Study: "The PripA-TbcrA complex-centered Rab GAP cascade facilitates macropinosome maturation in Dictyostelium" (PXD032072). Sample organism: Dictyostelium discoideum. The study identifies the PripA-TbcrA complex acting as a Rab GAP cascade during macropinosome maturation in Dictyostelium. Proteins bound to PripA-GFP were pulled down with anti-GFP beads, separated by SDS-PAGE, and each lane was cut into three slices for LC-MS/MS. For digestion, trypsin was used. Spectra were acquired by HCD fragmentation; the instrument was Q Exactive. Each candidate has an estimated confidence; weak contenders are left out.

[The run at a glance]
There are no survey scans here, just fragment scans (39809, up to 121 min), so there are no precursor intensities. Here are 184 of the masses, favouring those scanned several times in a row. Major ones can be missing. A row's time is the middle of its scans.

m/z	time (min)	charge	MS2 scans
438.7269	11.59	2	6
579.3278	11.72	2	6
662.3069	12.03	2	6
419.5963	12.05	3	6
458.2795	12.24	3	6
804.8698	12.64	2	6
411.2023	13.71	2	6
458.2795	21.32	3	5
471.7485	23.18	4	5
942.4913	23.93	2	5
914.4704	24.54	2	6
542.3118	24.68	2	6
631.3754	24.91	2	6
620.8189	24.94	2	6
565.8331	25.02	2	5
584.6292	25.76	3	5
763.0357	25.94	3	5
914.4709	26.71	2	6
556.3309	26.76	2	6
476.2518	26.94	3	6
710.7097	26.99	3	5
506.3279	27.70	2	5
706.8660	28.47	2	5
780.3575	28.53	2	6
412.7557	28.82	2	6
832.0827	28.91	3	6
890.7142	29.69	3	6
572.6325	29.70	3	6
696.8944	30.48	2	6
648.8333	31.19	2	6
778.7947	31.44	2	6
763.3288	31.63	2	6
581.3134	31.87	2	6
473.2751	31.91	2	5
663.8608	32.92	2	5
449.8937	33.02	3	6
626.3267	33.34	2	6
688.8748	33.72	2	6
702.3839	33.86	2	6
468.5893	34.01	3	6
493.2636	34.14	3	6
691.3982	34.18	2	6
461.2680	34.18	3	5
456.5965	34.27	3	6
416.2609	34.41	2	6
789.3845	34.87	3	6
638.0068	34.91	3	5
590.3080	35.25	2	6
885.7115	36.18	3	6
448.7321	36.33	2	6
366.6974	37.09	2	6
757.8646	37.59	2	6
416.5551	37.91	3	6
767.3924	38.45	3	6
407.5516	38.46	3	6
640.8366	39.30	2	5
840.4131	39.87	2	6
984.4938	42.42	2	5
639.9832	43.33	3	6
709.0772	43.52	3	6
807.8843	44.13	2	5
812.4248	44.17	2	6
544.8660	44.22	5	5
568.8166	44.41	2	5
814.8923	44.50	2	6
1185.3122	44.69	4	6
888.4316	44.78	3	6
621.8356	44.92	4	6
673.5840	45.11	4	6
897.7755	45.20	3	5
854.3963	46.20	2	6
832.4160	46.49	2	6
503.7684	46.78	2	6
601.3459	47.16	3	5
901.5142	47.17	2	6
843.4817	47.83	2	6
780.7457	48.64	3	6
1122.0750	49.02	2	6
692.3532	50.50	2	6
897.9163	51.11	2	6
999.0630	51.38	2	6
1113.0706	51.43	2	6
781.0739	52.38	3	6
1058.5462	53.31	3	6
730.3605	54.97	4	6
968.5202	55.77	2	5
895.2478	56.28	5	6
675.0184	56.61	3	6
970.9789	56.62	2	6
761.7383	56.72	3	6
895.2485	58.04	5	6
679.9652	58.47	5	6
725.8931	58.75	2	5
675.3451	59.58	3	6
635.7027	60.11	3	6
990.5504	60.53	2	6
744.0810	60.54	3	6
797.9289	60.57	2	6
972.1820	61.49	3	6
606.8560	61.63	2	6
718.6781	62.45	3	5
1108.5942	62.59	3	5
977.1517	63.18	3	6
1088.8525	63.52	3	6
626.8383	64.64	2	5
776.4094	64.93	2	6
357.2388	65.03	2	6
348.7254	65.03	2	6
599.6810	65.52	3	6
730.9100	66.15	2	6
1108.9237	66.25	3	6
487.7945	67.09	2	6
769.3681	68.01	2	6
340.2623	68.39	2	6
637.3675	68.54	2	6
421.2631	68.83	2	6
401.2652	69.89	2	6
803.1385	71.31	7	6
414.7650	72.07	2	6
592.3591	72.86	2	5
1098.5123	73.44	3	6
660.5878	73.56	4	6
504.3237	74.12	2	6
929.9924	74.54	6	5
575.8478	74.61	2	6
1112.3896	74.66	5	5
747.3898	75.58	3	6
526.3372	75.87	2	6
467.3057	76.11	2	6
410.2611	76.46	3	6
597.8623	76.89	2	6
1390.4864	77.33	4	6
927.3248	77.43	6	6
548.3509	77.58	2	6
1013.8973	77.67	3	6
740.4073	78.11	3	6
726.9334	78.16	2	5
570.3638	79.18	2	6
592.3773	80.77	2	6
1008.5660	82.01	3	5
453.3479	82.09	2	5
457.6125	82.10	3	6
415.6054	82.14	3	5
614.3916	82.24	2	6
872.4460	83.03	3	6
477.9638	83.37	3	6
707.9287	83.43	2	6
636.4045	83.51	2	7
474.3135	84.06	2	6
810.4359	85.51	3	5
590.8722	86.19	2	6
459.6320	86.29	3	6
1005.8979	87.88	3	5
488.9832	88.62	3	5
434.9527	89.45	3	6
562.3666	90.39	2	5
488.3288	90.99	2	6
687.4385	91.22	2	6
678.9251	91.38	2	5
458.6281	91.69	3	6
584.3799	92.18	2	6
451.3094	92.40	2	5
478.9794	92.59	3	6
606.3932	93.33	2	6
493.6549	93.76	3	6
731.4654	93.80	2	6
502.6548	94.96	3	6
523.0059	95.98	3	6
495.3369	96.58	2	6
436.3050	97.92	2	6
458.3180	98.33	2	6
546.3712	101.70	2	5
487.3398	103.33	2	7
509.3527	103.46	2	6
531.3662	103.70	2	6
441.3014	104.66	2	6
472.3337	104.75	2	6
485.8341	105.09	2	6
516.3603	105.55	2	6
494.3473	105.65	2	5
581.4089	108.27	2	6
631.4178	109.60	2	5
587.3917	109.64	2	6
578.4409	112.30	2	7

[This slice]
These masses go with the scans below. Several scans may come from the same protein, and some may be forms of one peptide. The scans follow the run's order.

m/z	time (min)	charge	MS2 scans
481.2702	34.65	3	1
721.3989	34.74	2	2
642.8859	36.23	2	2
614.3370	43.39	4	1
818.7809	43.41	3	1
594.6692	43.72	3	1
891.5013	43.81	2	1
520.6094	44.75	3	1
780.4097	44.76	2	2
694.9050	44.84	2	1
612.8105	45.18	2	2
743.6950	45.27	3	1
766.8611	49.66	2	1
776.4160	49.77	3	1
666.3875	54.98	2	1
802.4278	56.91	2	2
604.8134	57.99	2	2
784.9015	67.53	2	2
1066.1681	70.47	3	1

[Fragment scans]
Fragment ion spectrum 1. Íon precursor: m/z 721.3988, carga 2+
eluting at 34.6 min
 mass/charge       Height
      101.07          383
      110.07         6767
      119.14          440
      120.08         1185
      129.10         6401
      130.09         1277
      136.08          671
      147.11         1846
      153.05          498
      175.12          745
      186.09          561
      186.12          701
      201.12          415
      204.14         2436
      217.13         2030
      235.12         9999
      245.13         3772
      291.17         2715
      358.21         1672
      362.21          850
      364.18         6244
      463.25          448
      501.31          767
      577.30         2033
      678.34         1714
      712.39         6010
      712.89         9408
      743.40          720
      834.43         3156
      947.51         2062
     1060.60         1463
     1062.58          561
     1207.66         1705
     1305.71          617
Assignment: HPFIIGVTGGTASGK [0.99]
From: Uridine-cytidine kinase B (udkB, Q8T154)
Fragment ions: 147.11 (y1), 204.14 (y2), 291.17 (y3), 362.21 (y4), 463.25 (y5), 577.30 (y7), 678.34 (y8), 834.43 (y10), 947.51 (y11), 1060.60 (y12), 235.12 (b2), 129.10 (y1-H2O), 130.09 (y1-NH3), 186.12 (y2-H2O), 364.18 (b3-H2O), 1062.58 (b11-H2O), 712.39 (precursor-H2O^2+), 201.12 (VT internal), 217.13 (PF-CO internal), 245.13 (PF internal), 358.21 (PFI internal), 110.07 (imm. H), 120.08 (imm. F), 712.89 (precursor-H2O^2+ isotope)

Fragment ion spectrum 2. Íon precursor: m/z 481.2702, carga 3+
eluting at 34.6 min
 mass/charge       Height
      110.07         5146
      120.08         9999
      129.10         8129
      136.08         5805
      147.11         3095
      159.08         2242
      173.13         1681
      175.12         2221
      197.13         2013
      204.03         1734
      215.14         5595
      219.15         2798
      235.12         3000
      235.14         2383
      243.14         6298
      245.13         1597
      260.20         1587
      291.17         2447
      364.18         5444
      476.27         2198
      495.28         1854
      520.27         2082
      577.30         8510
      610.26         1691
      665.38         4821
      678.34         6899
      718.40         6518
Same neutral mass as scan 1, at another charge and at about the same time. Recurring here: that scan's b2, y1, y3, y7 and y8.
Assignment: HPFIIGVTGGTASGK [0.99]
From: Uridine-cytidine kinase B (udkB, Q8T154)
Fragment ions: 147.11 (y1), 291.17 (y3), 520.27 (y6), 577.30 (y7), 678.34 (y8), 235.12 (b2), 495.28 (b4), 665.38 (b6), 129.10 (y1-H2O), 364.18 (b3-H2O), 159.08 (TG internal), 245.13 (PF internal), 110.07 (imm. H), 120.08 (imm. F)

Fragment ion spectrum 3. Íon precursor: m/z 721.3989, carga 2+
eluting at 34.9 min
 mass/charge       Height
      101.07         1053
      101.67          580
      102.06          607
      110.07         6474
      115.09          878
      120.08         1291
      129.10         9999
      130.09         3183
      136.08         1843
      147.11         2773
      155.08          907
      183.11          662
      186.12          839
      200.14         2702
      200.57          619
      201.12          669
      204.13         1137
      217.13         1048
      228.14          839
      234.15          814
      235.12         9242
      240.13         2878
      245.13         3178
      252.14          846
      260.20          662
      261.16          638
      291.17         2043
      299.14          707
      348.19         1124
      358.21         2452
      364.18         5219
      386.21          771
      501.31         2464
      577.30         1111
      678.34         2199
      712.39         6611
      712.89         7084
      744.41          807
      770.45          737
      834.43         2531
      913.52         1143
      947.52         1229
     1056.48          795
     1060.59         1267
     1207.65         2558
The same precursor as scan 1 and at about the same time. Shared peaks include scan 1's y1, y2, y3, y7, y8, y10, y11 and y12.
Assignment: HPFIIGVTGGTASGK [0.99]
From: Uridine-cytidine kinase B (udkB, Q8T154)
Fragment ions: 147.11 (y1), 204.13 (y2), 291.17 (y3), 577.30 (y7), 678.34 (y8), 834.43 (y10), 947.52 (y11), 1060.59 (y12), 235.12 (b2), 129.10 (y1-H2O), 130.09 (y1-NH3), 186.12 (y2-H2O), 364.18 (b3-H2O), 712.39 (precursor-H2O^2+), 183.11 (VT-H2O internal), 201.12 (VT internal), 217.13 (PF-CO internal), 245.13 (PF internal), 261.16 (FI internal), 358.21 (PFI internal), 110.07 (imm. H), 120.08 (imm. F), 712.89 (precursor-H2O^2+ isotope)

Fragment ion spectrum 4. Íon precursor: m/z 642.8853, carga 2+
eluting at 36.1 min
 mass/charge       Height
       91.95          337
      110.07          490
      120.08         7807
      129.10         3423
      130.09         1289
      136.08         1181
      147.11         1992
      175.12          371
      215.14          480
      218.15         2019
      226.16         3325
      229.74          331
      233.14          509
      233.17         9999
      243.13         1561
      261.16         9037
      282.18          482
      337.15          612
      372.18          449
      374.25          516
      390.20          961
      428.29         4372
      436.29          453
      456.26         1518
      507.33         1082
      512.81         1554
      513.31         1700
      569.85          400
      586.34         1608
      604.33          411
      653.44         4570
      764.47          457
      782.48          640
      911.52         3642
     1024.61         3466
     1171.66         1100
Assignment: IFLEEPKPIAK [0.99]
From: Probable H/ACA ribonucleoprotein complex subunit 1 (gar1, Q54XE6)
Fragment ions: 147.11 (y1), 218.15 (y2), 428.29 (y4), 653.44 (y6), 782.48 (y7), 911.52 (y8), 456.26 (y8^2+), 1024.61 (y9), 512.81 (y9^2+), 1171.66 (y10), 586.34 (y10^2+), 261.16 (b2), 374.25 (b3), 129.10 (y1-H2O), 130.09 (y1-NH3), 764.47 (y7-H2O), 233.17 (a2), 215.14 (LE-CO internal), 226.16 (PK internal), 243.13 (LE internal), 282.18 (PIA internal), 372.18 (LEE internal), 390.20 (FLE internal), 436.29 (PKPI internal), 507.33 (PKPIA internal), 120.08 (imm. F), 513.31 (y9^2+ isotope)

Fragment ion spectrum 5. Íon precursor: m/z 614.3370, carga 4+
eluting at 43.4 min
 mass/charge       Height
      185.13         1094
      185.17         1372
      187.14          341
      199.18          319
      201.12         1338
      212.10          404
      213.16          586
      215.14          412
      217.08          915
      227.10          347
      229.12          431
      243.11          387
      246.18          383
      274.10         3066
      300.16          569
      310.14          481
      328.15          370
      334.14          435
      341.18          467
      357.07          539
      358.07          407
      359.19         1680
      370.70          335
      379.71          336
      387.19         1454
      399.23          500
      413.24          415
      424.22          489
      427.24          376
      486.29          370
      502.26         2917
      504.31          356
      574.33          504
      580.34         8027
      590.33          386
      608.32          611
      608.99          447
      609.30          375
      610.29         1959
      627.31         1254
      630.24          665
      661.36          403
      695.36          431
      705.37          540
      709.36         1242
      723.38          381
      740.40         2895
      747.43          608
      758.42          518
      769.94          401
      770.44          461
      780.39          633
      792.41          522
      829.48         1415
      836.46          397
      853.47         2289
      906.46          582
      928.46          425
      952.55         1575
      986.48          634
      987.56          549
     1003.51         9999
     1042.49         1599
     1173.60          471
Assignment: GNKPETILVITDGIPNSESDVKK [0.90]
From: VWFA domain-containing protein (DDB_G0289397, Q54HK5)
Fragment ions: 705.37 (y6), 792.41 (y7), 906.46 (y8), 1003.51 (y9), 502.26 (y9^2+), 1173.60 (y11), 627.31 (b6), 740.40 (b7), 370.70 (b7^2+), 853.47 (b8), 427.24 (b8^2+), 952.55 (b9), 986.48 (y9-NH3), 609.30 (b6-H2O), 610.29 (b6-NH3), 723.38 (b7-NH3), 836.46 (b8-NH3), 661.36 (b13-NH3^2+), 185.17 (LV-CO internal), 187.14 (TI-CO internal), 212.10 (PN internal), 213.16 (LV internal), 215.14 (TI internal), 217.08 (TD internal), 227.10 (PE internal), 274.10 (TDG internal), 310.14 (PET-H2O internal), 328.15 (PET internal), 387.19 (ITDG internal), 630.24 (PNSESD internal)

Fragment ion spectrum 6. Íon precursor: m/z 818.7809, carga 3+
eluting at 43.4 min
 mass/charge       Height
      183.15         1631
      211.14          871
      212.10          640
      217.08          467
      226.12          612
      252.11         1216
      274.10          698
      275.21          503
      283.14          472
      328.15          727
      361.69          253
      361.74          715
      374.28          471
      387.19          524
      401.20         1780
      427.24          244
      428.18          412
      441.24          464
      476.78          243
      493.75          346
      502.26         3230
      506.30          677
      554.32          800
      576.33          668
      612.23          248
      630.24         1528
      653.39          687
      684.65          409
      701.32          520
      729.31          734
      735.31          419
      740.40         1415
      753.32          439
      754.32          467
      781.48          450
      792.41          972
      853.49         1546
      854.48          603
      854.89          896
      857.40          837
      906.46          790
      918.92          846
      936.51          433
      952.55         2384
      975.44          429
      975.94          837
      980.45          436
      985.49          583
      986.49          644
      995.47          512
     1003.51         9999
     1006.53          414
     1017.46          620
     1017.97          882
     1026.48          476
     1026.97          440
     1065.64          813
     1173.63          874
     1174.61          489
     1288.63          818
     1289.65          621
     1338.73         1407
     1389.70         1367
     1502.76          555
The same neutral mass as scan 5, in a different charge state and at about the same time. Shared peaks include scan 5's b7, b8, b8^2+, b9, y7, y8, y9 and y9^2+.
Assignment: GNKPETILVITDGIPNSESDVKK [0.99]
From: VWFA domain-containing protein (DDB_G0289397, Q54HK5)
Fragment ions: 275.21 (y2), 374.28 (y3), 576.33 (y5), 792.41 (y7), 906.46 (y8), 1003.51 (y9), 502.26 (y9^2+), 1173.63 (y11), 1288.63 (y12), 1389.70 (y13), 1502.76 (y14), 740.40 (b7), 853.49 (b8), 427.24 (b8^2+), 952.55 (b9), 476.78 (b9^2+), 1065.64 (b10), 1338.73 (b13), 985.49 (y9-H2O), 986.49 (y9-NH3), 493.75 (y9-NH3^2+), 283.14 (b3-NH3), 361.69 (b7-H2O^2+), 183.15 (IP-CO internal), 211.14 (IP internal), 212.10 (PN internal), 217.08 (TD internal), 274.10 (TDG internal), 328.15 (PET internal), 387.19 (ITDG internal), 428.18 (PNSE internal), 441.24 (PETI internal), 554.32 (PETIL internal), 630.24 (PNSESD internal), 653.39 (PETILV internal)

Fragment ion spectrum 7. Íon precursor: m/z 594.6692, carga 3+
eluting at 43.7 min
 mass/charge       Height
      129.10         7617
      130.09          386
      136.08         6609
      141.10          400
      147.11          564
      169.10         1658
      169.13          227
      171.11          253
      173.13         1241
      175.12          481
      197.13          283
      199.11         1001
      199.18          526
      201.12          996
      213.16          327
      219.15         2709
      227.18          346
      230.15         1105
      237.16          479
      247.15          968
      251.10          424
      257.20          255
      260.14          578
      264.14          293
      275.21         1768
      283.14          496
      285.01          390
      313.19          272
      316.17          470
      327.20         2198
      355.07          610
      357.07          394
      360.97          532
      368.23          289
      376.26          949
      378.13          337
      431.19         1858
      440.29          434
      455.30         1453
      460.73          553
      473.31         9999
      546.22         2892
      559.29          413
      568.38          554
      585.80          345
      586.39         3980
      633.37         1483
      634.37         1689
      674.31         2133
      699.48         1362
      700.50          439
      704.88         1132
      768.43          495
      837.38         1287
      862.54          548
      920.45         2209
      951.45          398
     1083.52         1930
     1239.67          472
Assignment: FVKPAFDDYILPTKK [0.99]
From: Uridine-cytidine kinase B (udkB, Q8T154)
Fragment ions: 147.11 (y1), 275.21 (y2), 376.26 (y3), 473.31 (y4), 237.16 (y4^2+), 586.39 (y5), 699.48 (y6), 862.54 (y7), 1239.67 (y10), 768.43 (y13^2+), 247.15 (b2), 920.45 (b8), 460.73 (b8^2+), 1083.52 (b9), 129.10 (y1-H2O), 130.09 (y1-NH3), 257.20 (y2-H2O), 455.30 (y4-H2O), 568.38 (y5-H2O), 219.15 (a2), 141.10 (PA-CO internal), 169.10 (PA internal), 171.11 (PT-CO internal), 199.11 (PT internal), 199.18 (IL-CO internal), 227.18 (IL internal), 230.15 (TK internal), 316.17 (PAF internal), 327.20 (PTK internal), 378.13 (FDD internal), 431.19 (PAFD internal), 440.29 (LPTK internal), 546.22 (PAFDD internal), 136.08 (imm. Y)

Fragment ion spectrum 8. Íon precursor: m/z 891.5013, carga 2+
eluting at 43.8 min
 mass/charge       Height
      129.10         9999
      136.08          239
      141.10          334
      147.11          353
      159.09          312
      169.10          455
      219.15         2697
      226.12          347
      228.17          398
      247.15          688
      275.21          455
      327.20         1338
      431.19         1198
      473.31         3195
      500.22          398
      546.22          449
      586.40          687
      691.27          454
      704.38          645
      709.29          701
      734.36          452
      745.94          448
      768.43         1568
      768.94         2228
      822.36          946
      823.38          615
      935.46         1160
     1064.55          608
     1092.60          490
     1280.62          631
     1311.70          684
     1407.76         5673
The same neutral mass as scan 7, in a different charge state and at about the same time. Shared peaks include scan 7's b2, y1, y2, y4, y5 and y13^2+.
Assignment: FVKPAFDDYILPTKK [0.99]
From: Uridine-cytidine kinase B (udkB, Q8T154)
Fragment ions: 147.11 (y1), 275.21 (y2), 473.31 (y4), 586.40 (y5), 1092.60 (y9), 1407.76 (y12), 704.38 (y12^2+), 768.43 (y13^2+), 247.15 (b2), 129.10 (y1-H2O), 219.15 (a2), 141.10 (PA-CO internal), 169.10 (PA internal), 228.17 (VK internal), 327.20 (PTK internal), 431.19 (PAFD internal), 546.22 (PAFDD internal), 709.29 (PAFDDY internal), 136.08 (imm. Y)

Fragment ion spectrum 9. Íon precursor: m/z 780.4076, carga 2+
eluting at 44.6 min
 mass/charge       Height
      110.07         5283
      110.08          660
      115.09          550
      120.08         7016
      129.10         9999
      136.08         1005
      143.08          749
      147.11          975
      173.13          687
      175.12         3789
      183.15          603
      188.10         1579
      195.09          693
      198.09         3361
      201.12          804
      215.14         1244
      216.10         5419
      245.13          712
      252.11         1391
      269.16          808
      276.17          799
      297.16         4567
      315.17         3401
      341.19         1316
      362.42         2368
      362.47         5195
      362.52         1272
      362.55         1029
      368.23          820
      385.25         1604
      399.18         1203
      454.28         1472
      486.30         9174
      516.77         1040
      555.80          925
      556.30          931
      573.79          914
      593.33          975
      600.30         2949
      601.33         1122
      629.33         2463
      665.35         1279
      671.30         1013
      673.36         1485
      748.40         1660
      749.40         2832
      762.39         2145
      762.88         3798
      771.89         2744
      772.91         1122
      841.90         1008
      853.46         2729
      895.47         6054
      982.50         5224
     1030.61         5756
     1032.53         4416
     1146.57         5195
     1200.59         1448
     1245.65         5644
Assignment: NTVVNHFFDTPIR [0.99]
From: Discoidin-1 subunit B/C (dscC-1, P02887) (or a close relative)
Fragment ions: 175.12 (y1), 385.25 (y3), 486.30 (y4), 601.33 (y5), 748.40 (y6), 895.47 (y7), 1032.53 (y8), 516.77 (y8^2+), 1146.57 (y9), 573.79 (y9^2+), 1245.65 (y10), 216.10 (b2), 315.17 (b3), 368.23 (y3-NH3), 198.09 (b2-H2O), 297.16 (b3-H2O), 188.10 (a2), 771.89 (precursor-NH3^2+), 173.13 (TV-CO internal), 201.12 (TV internal), 252.11 (NH internal), 399.18 (NHF internal), 110.07 (imm. H), 120.08 (imm. F)

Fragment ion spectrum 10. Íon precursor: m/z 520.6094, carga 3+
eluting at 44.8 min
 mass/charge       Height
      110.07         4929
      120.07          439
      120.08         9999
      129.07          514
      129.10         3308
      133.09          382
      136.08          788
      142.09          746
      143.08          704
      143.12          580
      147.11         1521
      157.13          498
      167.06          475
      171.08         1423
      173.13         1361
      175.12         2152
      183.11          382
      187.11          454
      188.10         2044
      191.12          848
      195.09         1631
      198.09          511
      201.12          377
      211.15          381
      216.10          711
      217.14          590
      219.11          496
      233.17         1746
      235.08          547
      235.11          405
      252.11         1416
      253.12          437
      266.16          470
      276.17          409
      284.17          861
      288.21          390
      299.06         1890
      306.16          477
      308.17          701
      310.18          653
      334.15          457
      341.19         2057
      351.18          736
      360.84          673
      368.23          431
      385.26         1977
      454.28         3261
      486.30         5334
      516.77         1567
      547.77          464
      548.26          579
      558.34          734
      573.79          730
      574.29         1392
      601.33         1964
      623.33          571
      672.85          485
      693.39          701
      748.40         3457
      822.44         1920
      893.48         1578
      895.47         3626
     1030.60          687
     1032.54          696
Same neutral mass as scan 9, at another charge and at about the same time. Shared peaks include scan 9's y3, y4, y5, y6, y7, y8, y8^2+ and y9^2+.
Assignment: NTVVNHFFDTPIR [0.99]
From: Discoidin-1 subunit B/C (dscC-1, P02887) (or a close relative)
Fragment ions: 175.12 (y1), 288.21 (y2), 385.26 (y3), 486.30 (y4), 601.33 (y5), 748.40 (y6), 895.47 (y7), 1032.54 (y8), 516.77 (y8^2+), 573.79 (y9^2+), 623.33 (y10^2+), 672.85 (y11^2+), 216.10 (b2), 368.23 (y3-NH3), 198.09 (b2-H2O), 188.10 (a2), 173.13 (TV-CO internal), 183.11 (TV-H2O internal), 201.12 (TV internal), 211.15 (PI internal), 252.11 (NH internal), 351.18 (VNH internal), 110.07 (imm. H), 120.08 (imm. F)

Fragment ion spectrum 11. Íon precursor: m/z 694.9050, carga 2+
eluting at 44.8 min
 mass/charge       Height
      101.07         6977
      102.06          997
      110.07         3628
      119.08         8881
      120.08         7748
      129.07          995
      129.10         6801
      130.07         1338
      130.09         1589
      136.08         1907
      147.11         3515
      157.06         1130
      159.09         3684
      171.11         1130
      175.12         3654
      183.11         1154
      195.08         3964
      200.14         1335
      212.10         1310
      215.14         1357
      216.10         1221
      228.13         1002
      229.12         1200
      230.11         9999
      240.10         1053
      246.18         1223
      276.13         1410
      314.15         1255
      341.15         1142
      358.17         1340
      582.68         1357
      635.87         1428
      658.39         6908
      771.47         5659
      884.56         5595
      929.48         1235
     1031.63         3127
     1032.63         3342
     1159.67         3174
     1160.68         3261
Assignment: TQQFLLANQVVK [0.99]
From: T-complex protein 1 subunit epsilon (cct5, Q54TD3)
Fragment ions: 147.11 (y1), 246.18 (y2), 658.39 (y6), 771.47 (y7), 884.56 (y8), 1031.63 (y9), 1159.67 (y10), 230.11 (b2), 358.17 (b3), 129.10 (y1-H2O), 130.09 (y1-NH3), 635.87 (y11-NH3^2+), 212.10 (b2-H2O), 341.15 (b3-NH3), 200.14 (QV-CO internal), 228.13 (QV internal), 276.13 (QF internal), 314.15 (ANQ internal), 101.07 (imm. Q), 120.08 (imm. F), 1032.63 (y9 isotope), 1160.68 (y10 isotope)

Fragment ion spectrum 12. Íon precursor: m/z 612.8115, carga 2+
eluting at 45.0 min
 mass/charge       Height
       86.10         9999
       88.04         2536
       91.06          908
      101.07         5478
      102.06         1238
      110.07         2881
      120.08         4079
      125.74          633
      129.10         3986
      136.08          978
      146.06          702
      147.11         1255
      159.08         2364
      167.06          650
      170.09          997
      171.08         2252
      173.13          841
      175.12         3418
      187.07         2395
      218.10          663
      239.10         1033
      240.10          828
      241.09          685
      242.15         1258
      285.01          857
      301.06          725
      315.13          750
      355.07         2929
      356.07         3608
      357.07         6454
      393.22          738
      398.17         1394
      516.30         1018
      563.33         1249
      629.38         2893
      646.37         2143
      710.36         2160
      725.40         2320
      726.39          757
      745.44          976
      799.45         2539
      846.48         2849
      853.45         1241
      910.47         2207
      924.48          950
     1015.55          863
Assignment: DAQTVM(ox)GLFAR [0.99]
From: VWFA domain-containing protein (DDB_G0289397, Q54HK5)
Fragment ions: 175.12 (y1), 393.22 (y3), 563.33 (y5), 710.36 (y6), 910.47 (y8), 187.07 (b2), 315.13 (b3), 646.37 (y6-CH4SO), 745.44 (y7-CH4SO), 846.48 (y8-CH4SO), 398.17 (b4-H2O), 88.04 (a1), 159.08 (a2), 86.10 (imm. L/I), 101.07 (imm. Q), 120.08 (imm. F)

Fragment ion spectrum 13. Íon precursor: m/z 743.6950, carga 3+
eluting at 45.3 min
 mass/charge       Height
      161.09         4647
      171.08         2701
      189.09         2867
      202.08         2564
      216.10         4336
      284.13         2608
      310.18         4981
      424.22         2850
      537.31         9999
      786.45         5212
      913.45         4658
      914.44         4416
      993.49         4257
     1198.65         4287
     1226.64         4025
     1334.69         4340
Assignment: TSTNYNDVHTQFNAVLNYK [0.90]
From: Discoidin-1 subunit B/C (dscC-1, P02887)
Fragment ions: 310.18 (y2), 424.22 (y3), 537.31 (y4), 1334.69 (y11), 913.45 (y15^2+), 189.09 (b2), 171.08 (b2-H2O), 161.09 (a2), 216.10 (TN internal)

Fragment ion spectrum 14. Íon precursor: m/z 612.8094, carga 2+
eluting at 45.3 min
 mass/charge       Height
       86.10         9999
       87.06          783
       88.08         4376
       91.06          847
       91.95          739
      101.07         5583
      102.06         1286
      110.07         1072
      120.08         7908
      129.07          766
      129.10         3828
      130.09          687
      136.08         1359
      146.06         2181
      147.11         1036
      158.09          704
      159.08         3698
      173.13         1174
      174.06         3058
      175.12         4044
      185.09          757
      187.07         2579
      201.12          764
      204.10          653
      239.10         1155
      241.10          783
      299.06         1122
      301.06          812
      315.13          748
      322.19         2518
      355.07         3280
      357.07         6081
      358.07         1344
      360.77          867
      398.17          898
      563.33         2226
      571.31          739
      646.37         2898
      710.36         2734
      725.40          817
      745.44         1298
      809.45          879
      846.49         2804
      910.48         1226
The same precursor as scan 12 and at about the same time. The peaks in common include scan 12's b2, b3, y1, y5, y6 and y8.
Assignment: DAQTVM(ox)GLFAR [0.98]
From: VWFA domain-containing protein (DDB_G0289397, Q54HK5)
Fragment ions: 175.12 (y1), 563.33 (y5), 710.36 (y6), 910.48 (y8), 187.07 (b2), 315.13 (b3), 158.09 (y1-NH3), 646.37 (y6-CH4SO), 745.44 (y7-CH4SO), 846.49 (y8-CH4SO), 398.17 (b4-H2O), 159.08 (a2), 86.10 (imm. L/I), 101.07 (imm. Q), 120.08 (imm. F)

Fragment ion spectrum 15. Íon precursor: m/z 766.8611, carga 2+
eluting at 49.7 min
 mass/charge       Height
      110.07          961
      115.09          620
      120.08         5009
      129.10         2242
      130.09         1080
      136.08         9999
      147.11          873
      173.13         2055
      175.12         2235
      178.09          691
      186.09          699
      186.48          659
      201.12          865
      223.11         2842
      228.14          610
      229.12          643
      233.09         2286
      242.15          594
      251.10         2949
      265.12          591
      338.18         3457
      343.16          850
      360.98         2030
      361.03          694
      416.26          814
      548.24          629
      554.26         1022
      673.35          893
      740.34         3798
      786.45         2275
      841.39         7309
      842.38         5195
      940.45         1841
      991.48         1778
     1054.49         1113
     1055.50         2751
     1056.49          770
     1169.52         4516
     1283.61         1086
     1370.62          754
Assignment: YSLDNVTWSEYR [0.99]
From: Discoidin-1 subunit B/C (dscC-1, P02887) (or a close relative)
Fragment ions: 175.12 (y1), 338.18 (y2), 554.26 (y4), 740.34 (y5), 841.39 (y6), 940.45 (y7), 1054.49 (y8), 1169.52 (y9), 251.10 (b2), 233.09 (b2-H2O), 223.11 (a2), 173.13 (SL-CO internal), 201.12 (SL internal), 229.12 (LD internal), 343.16 (LDN internal), 136.08 (imm. Y)

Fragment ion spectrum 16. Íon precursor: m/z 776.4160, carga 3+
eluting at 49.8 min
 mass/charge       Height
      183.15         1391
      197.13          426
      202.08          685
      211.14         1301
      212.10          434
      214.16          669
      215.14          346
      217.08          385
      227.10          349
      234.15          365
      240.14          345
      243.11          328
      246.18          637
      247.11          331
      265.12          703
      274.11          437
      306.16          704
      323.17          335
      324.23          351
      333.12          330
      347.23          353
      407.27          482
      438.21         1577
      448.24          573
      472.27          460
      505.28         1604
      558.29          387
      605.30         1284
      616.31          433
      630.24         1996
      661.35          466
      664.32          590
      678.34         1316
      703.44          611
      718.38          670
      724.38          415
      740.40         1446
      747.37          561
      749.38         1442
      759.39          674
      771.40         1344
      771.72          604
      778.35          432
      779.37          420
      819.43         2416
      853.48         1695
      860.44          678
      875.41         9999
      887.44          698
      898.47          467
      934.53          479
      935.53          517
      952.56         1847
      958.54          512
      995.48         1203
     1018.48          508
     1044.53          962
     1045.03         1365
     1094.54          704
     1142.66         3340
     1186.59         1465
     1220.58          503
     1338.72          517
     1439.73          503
Assignment: GNKPETILVITDGIPNSESDVK selected as M+1 [0.90]
From: VWFA domain-containing protein (DDB_G0289397, Q54HK5)
Fragment ions: 246.18 (y2), 448.24 (y4), 664.32 (y6), 778.35 (y7), 875.41 (y8), 438.21 (y8^2+), 740.40 (b7), 853.48 (b8), 952.56 (b9), 1338.72 (b13), 934.53 (b9-H2O), 935.53 (b9-NH3), 661.35 (b13-NH3^2+), 274.11 (TDG internal), 630.24 (PNSESD internal)

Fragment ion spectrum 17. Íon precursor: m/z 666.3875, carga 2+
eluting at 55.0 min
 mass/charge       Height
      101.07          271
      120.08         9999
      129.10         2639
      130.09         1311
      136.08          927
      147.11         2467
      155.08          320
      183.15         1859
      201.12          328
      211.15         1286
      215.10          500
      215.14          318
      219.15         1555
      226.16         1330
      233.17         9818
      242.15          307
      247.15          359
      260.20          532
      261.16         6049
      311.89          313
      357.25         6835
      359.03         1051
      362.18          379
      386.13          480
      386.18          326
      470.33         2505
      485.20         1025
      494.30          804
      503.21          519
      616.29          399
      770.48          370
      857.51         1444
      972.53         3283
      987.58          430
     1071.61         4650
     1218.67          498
Assignment: IFVDSNSVLPIK [0.99]
From: Probable H/ACA ribonucleoprotein complex subunit 1 (gar1, Q54XE6)
Fragment ions: 147.11 (y1), 260.20 (y2), 357.25 (y3), 470.33 (y4), 770.48 (y7), 857.51 (y8), 972.53 (y9), 1071.61 (y10), 1218.67 (y11), 261.16 (b2), 129.10 (y1-H2O), 130.09 (y1-NH3), 233.17 (a2), 183.15 (LP-CO internal), 211.15 (LP internal), 215.10 (VD internal), 219.15 (FV-CO internal), 247.15 (FV internal), 120.08 (imm. F)

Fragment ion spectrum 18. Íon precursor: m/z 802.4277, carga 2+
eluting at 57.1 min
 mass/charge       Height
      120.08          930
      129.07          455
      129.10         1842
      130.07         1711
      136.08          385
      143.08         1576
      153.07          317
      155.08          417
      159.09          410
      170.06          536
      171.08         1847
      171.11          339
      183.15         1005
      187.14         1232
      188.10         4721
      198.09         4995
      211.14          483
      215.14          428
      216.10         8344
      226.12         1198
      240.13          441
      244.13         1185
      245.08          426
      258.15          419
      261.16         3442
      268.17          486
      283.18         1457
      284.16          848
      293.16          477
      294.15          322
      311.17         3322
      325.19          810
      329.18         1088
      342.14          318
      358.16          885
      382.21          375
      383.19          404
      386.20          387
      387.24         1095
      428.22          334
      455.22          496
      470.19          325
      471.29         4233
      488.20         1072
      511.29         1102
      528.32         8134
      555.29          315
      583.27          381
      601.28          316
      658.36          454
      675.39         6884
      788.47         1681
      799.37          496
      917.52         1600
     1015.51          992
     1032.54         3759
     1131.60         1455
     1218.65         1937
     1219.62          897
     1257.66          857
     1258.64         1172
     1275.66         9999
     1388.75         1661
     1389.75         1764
Assignment: NTIGSVDEIFGPINK [0.99]
From: Probable H/ACA ribonucleoprotein complex subunit 1 (gar1, Q54XE6)
Fragment ions: 261.16 (y2), 471.29 (y4), 528.32 (y5), 675.39 (y6), 788.47 (y7), 917.52 (y8), 1032.54 (y9), 1131.60 (y10), 1275.66 (y12), 1388.75 (y13), 216.10 (b2), 329.18 (b3), 386.20 (b4), 129.10 (y1-H2O), 244.13 (y2-NH3), 511.29 (y5-NH3), 658.36 (y6-NH3), 1015.51 (y9-NH3), 1257.66 (y12-H2O), 1258.64 (y12-NH3), 198.09 (b2-H2O), 311.17 (b3-H2O), 455.22 (b5-H2O), 188.10 (a2), 155.08 (GP internal), 171.11 (IG internal), 183.15 (PI-CO internal), 187.14 (TI-CO internal), 211.14 (PI internal), 215.14 (TI internal), 240.13 (IGS-H2O internal), 245.08 (DE internal), 258.15 (IGS internal), 268.17 (GPI internal), 325.19 (PIN internal), 358.16 (DEI internal), 382.21 (GPIN internal), 120.08 (imm. F), 1389.75 (y13 isotope)

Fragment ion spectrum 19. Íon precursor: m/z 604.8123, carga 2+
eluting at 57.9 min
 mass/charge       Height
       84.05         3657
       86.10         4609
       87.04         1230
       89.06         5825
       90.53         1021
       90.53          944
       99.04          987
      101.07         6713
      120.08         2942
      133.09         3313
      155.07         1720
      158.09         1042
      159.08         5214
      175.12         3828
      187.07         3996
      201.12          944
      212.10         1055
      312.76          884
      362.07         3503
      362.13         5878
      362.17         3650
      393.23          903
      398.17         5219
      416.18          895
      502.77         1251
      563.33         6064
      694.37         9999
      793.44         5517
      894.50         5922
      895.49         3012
Relative to scan 14, the neutral mass is about 15.99 Da lighter. Shared peaks include scan 14's b2, y1 and y5. Moved by the same mass: scan 14's y6 to 694.37, y8 to 894.50.
Assignment: DAQTVMGLFAR [0.99]
From: VWFA domain-containing protein (DDB_G0289397, Q54HK5)
Fragment ions: 175.12 (y1), 393.23 (y3), 563.33 (y5), 694.37 (y6), 793.44 (y7), 894.50 (y8), 187.07 (b2), 416.18 (b4), 158.09 (y1-NH3), 502.77 (y9-H2O^2+), 398.17 (b4-H2O), 159.08 (a2), 201.12 (TV internal), 84.05 (imm. Q-NH3), 86.10 (imm. L/I), 101.07 (imm. Q), 120.08 (imm. F)

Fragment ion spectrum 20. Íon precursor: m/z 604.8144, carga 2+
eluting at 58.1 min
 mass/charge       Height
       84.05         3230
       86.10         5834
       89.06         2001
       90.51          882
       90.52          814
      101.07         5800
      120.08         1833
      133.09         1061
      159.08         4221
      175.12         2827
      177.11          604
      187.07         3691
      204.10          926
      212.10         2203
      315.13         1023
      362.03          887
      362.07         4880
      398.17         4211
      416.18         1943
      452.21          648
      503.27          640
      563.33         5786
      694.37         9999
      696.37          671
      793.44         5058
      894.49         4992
The same precursor as scan 19 and at about the same time. Recurring here: that scan's b2, b4, y1, y5, y6, y7 and y8.
Assignment: DAQTVMGLFAR [0.99]
From: VWFA domain-containing protein (DDB_G0289397, Q54HK5)
Fragment ions: 175.12 (y1), 563.33 (y5), 694.37 (y6), 793.44 (y7), 894.49 (y8), 187.07 (b2), 315.13 (b3), 416.18 (b4), 398.17 (b4-H2O), 159.08 (a2), 84.05 (imm. Q-NH3), 86.10 (imm. L/I), 101.07 (imm. Q), 120.08 (imm. F)

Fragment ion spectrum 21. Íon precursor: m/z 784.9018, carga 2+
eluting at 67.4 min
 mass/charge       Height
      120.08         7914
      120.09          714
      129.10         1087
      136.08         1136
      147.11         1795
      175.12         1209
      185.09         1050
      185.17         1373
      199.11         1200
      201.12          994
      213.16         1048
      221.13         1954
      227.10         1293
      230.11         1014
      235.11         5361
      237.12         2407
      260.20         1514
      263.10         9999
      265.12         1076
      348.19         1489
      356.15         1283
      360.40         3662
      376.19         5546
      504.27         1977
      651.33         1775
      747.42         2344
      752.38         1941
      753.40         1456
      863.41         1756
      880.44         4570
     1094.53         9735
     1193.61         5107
Assignment: FDIVDVQTFEDLK [0.99]
From: VWFA domain-containing protein (DDB_G0289397, Q54HK5)
Fragment ions: 147.11 (y1), 260.20 (y2), 504.27 (y4), 651.33 (y5), 752.38 (y6), 880.44 (y7), 1094.53 (y9), 1193.61 (y10), 263.10 (b2), 376.19 (b3), 129.10 (y1-H2O), 863.41 (y7-NH3), 235.11 (a2), 348.19 (a3), 185.17 (IV-CO internal), 213.16 (IV internal), 230.11 (QT internal), 120.08 (imm. F)

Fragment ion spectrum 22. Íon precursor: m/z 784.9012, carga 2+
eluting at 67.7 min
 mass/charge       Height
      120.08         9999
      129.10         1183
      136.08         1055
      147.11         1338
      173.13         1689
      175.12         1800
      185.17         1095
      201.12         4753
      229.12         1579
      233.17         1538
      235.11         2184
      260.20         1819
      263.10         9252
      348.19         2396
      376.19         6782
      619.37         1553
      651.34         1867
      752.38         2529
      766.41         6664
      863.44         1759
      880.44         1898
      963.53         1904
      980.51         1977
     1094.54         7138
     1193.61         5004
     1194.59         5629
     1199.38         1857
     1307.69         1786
Same precursor as scan 21 and at about the same time. Shared peaks include that scan's b3, y1, y2, y5, y6, y7, y9 and y10.
Assignment: FDIVDVQTFEDLK [0.99]
From: VWFA domain-containing protein (DDB_G0289397, Q54HK5)
Fragment ions: 147.11 (y1), 260.20 (y2), 651.34 (y5), 752.38 (y6), 880.44 (y7), 1094.54 (y9), 1193.61 (y10), 263.10 (b2), 376.19 (b3), 129.10 (y1-H2O), 235.11 (a2), 348.19 (a3), 201.12 (DI-CO internal), 229.12 (DI internal), 120.08 (imm. F)

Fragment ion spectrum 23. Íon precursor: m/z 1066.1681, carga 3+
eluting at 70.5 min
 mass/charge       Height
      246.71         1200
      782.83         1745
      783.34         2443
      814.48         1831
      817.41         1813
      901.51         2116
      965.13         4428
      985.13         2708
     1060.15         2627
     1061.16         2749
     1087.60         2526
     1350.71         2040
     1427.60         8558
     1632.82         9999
Assignment: EDRETVASYNFDHPDAFDWSLVENALR [0.60]
From: Uridine-cytidine kinase B (udkB, Q8T154), if the peptide is right
Fragment ions: 814.48 (y7), 901.51 (y8), 1087.60 (y9), 1632.82 (y14), 1427.60 (b12), 782.83 (b13^2+), 1060.15 (precursor-H2O^3+), 783.34 (b13^2+ isotope)

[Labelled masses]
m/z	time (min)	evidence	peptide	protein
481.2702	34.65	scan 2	HPFIIGVTGGTASGK	udkB
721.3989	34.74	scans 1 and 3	HPFIIGVTGGTASGK	udkB
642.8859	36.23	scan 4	IFLEEPKPIAK	gar1
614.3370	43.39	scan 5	GNKPETILVITDGIPNSESDVKK	VWFA domain-containing protein (Q54HK5)
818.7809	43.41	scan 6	GNKPETILVITDGIPNSESDVKK	VWFA domain-containing protein (Q54HK5)
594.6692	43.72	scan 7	FVKPAFDDYILPTKK	udkB
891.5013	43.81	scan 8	FVKPAFDDYILPTKK	udkB
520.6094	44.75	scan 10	NTVVNHFFDTPIR	dscC-1 (or a close relative)
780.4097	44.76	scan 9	NTVVNHFFDTPIR	dscC-1 (or a close relative)
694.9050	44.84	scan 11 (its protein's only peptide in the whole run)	TQQFLLANQVVK	cct5 (rests on one peptide)
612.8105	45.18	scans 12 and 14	DAQTVM(ox)GLFAR	VWFA domain-containing protein (Q54HK5)
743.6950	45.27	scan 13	TSTNYNDVHTQFNAVLNYK	dscC-1
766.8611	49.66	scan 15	YSLDNVTWSEYR	dscC-1 (or a close relative)
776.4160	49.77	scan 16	GNKPETILVITDGIPNSESDVK selected as M+1	VWFA domain-containing protein (Q54HK5)
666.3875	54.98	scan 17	IFVDSNSVLPIK	gar1
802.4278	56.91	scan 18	NTIGSVDEIFGPINK	gar1
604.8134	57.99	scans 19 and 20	DAQTVMGLFAR	VWFA domain-containing protein (Q54HK5)
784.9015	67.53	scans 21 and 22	FDIVDVQTFEDLK	VWFA domain-containing protein (Q54HK5)
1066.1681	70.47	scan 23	EDRETVASYNFDHPDAFDWSLVENALR (uncertain)	udkB, if the peptide is right

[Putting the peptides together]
- Scans 1, 2, 3, 7 and 8: 2 peptides of Uridine-cytidine kinase B (udkB, Q8T154). These scans cover residues 14-28 and 174-188 of its 243 residues. Scan 23 may belong here too.
- Scans 4, 17 and 18: 3 peptides of Probable H/ACA ribonucleoprotein complex subunit 1 (gar1, Q54XE6). These scans cover residues 99-113 and 135-157 of its 230 residues.
- Scans 5, 6, 12, 14, 16, 19, 20, 21 and 22: 4 peptides of VWFA domain-containing protein (DDB_G0289397, Q54HK5). These scans cover residues 271-281, 305-327 and 373-385 of its 399 residues.
- Scans 9, 10, 13 and 15: 3 peptides of Discoidin-1 subunit B/C (dscC-1, P02887). These scans cover residues 19-37, 93-104 and 116-128 of its 253 residues. 2 of the peptides could also come from a close relative.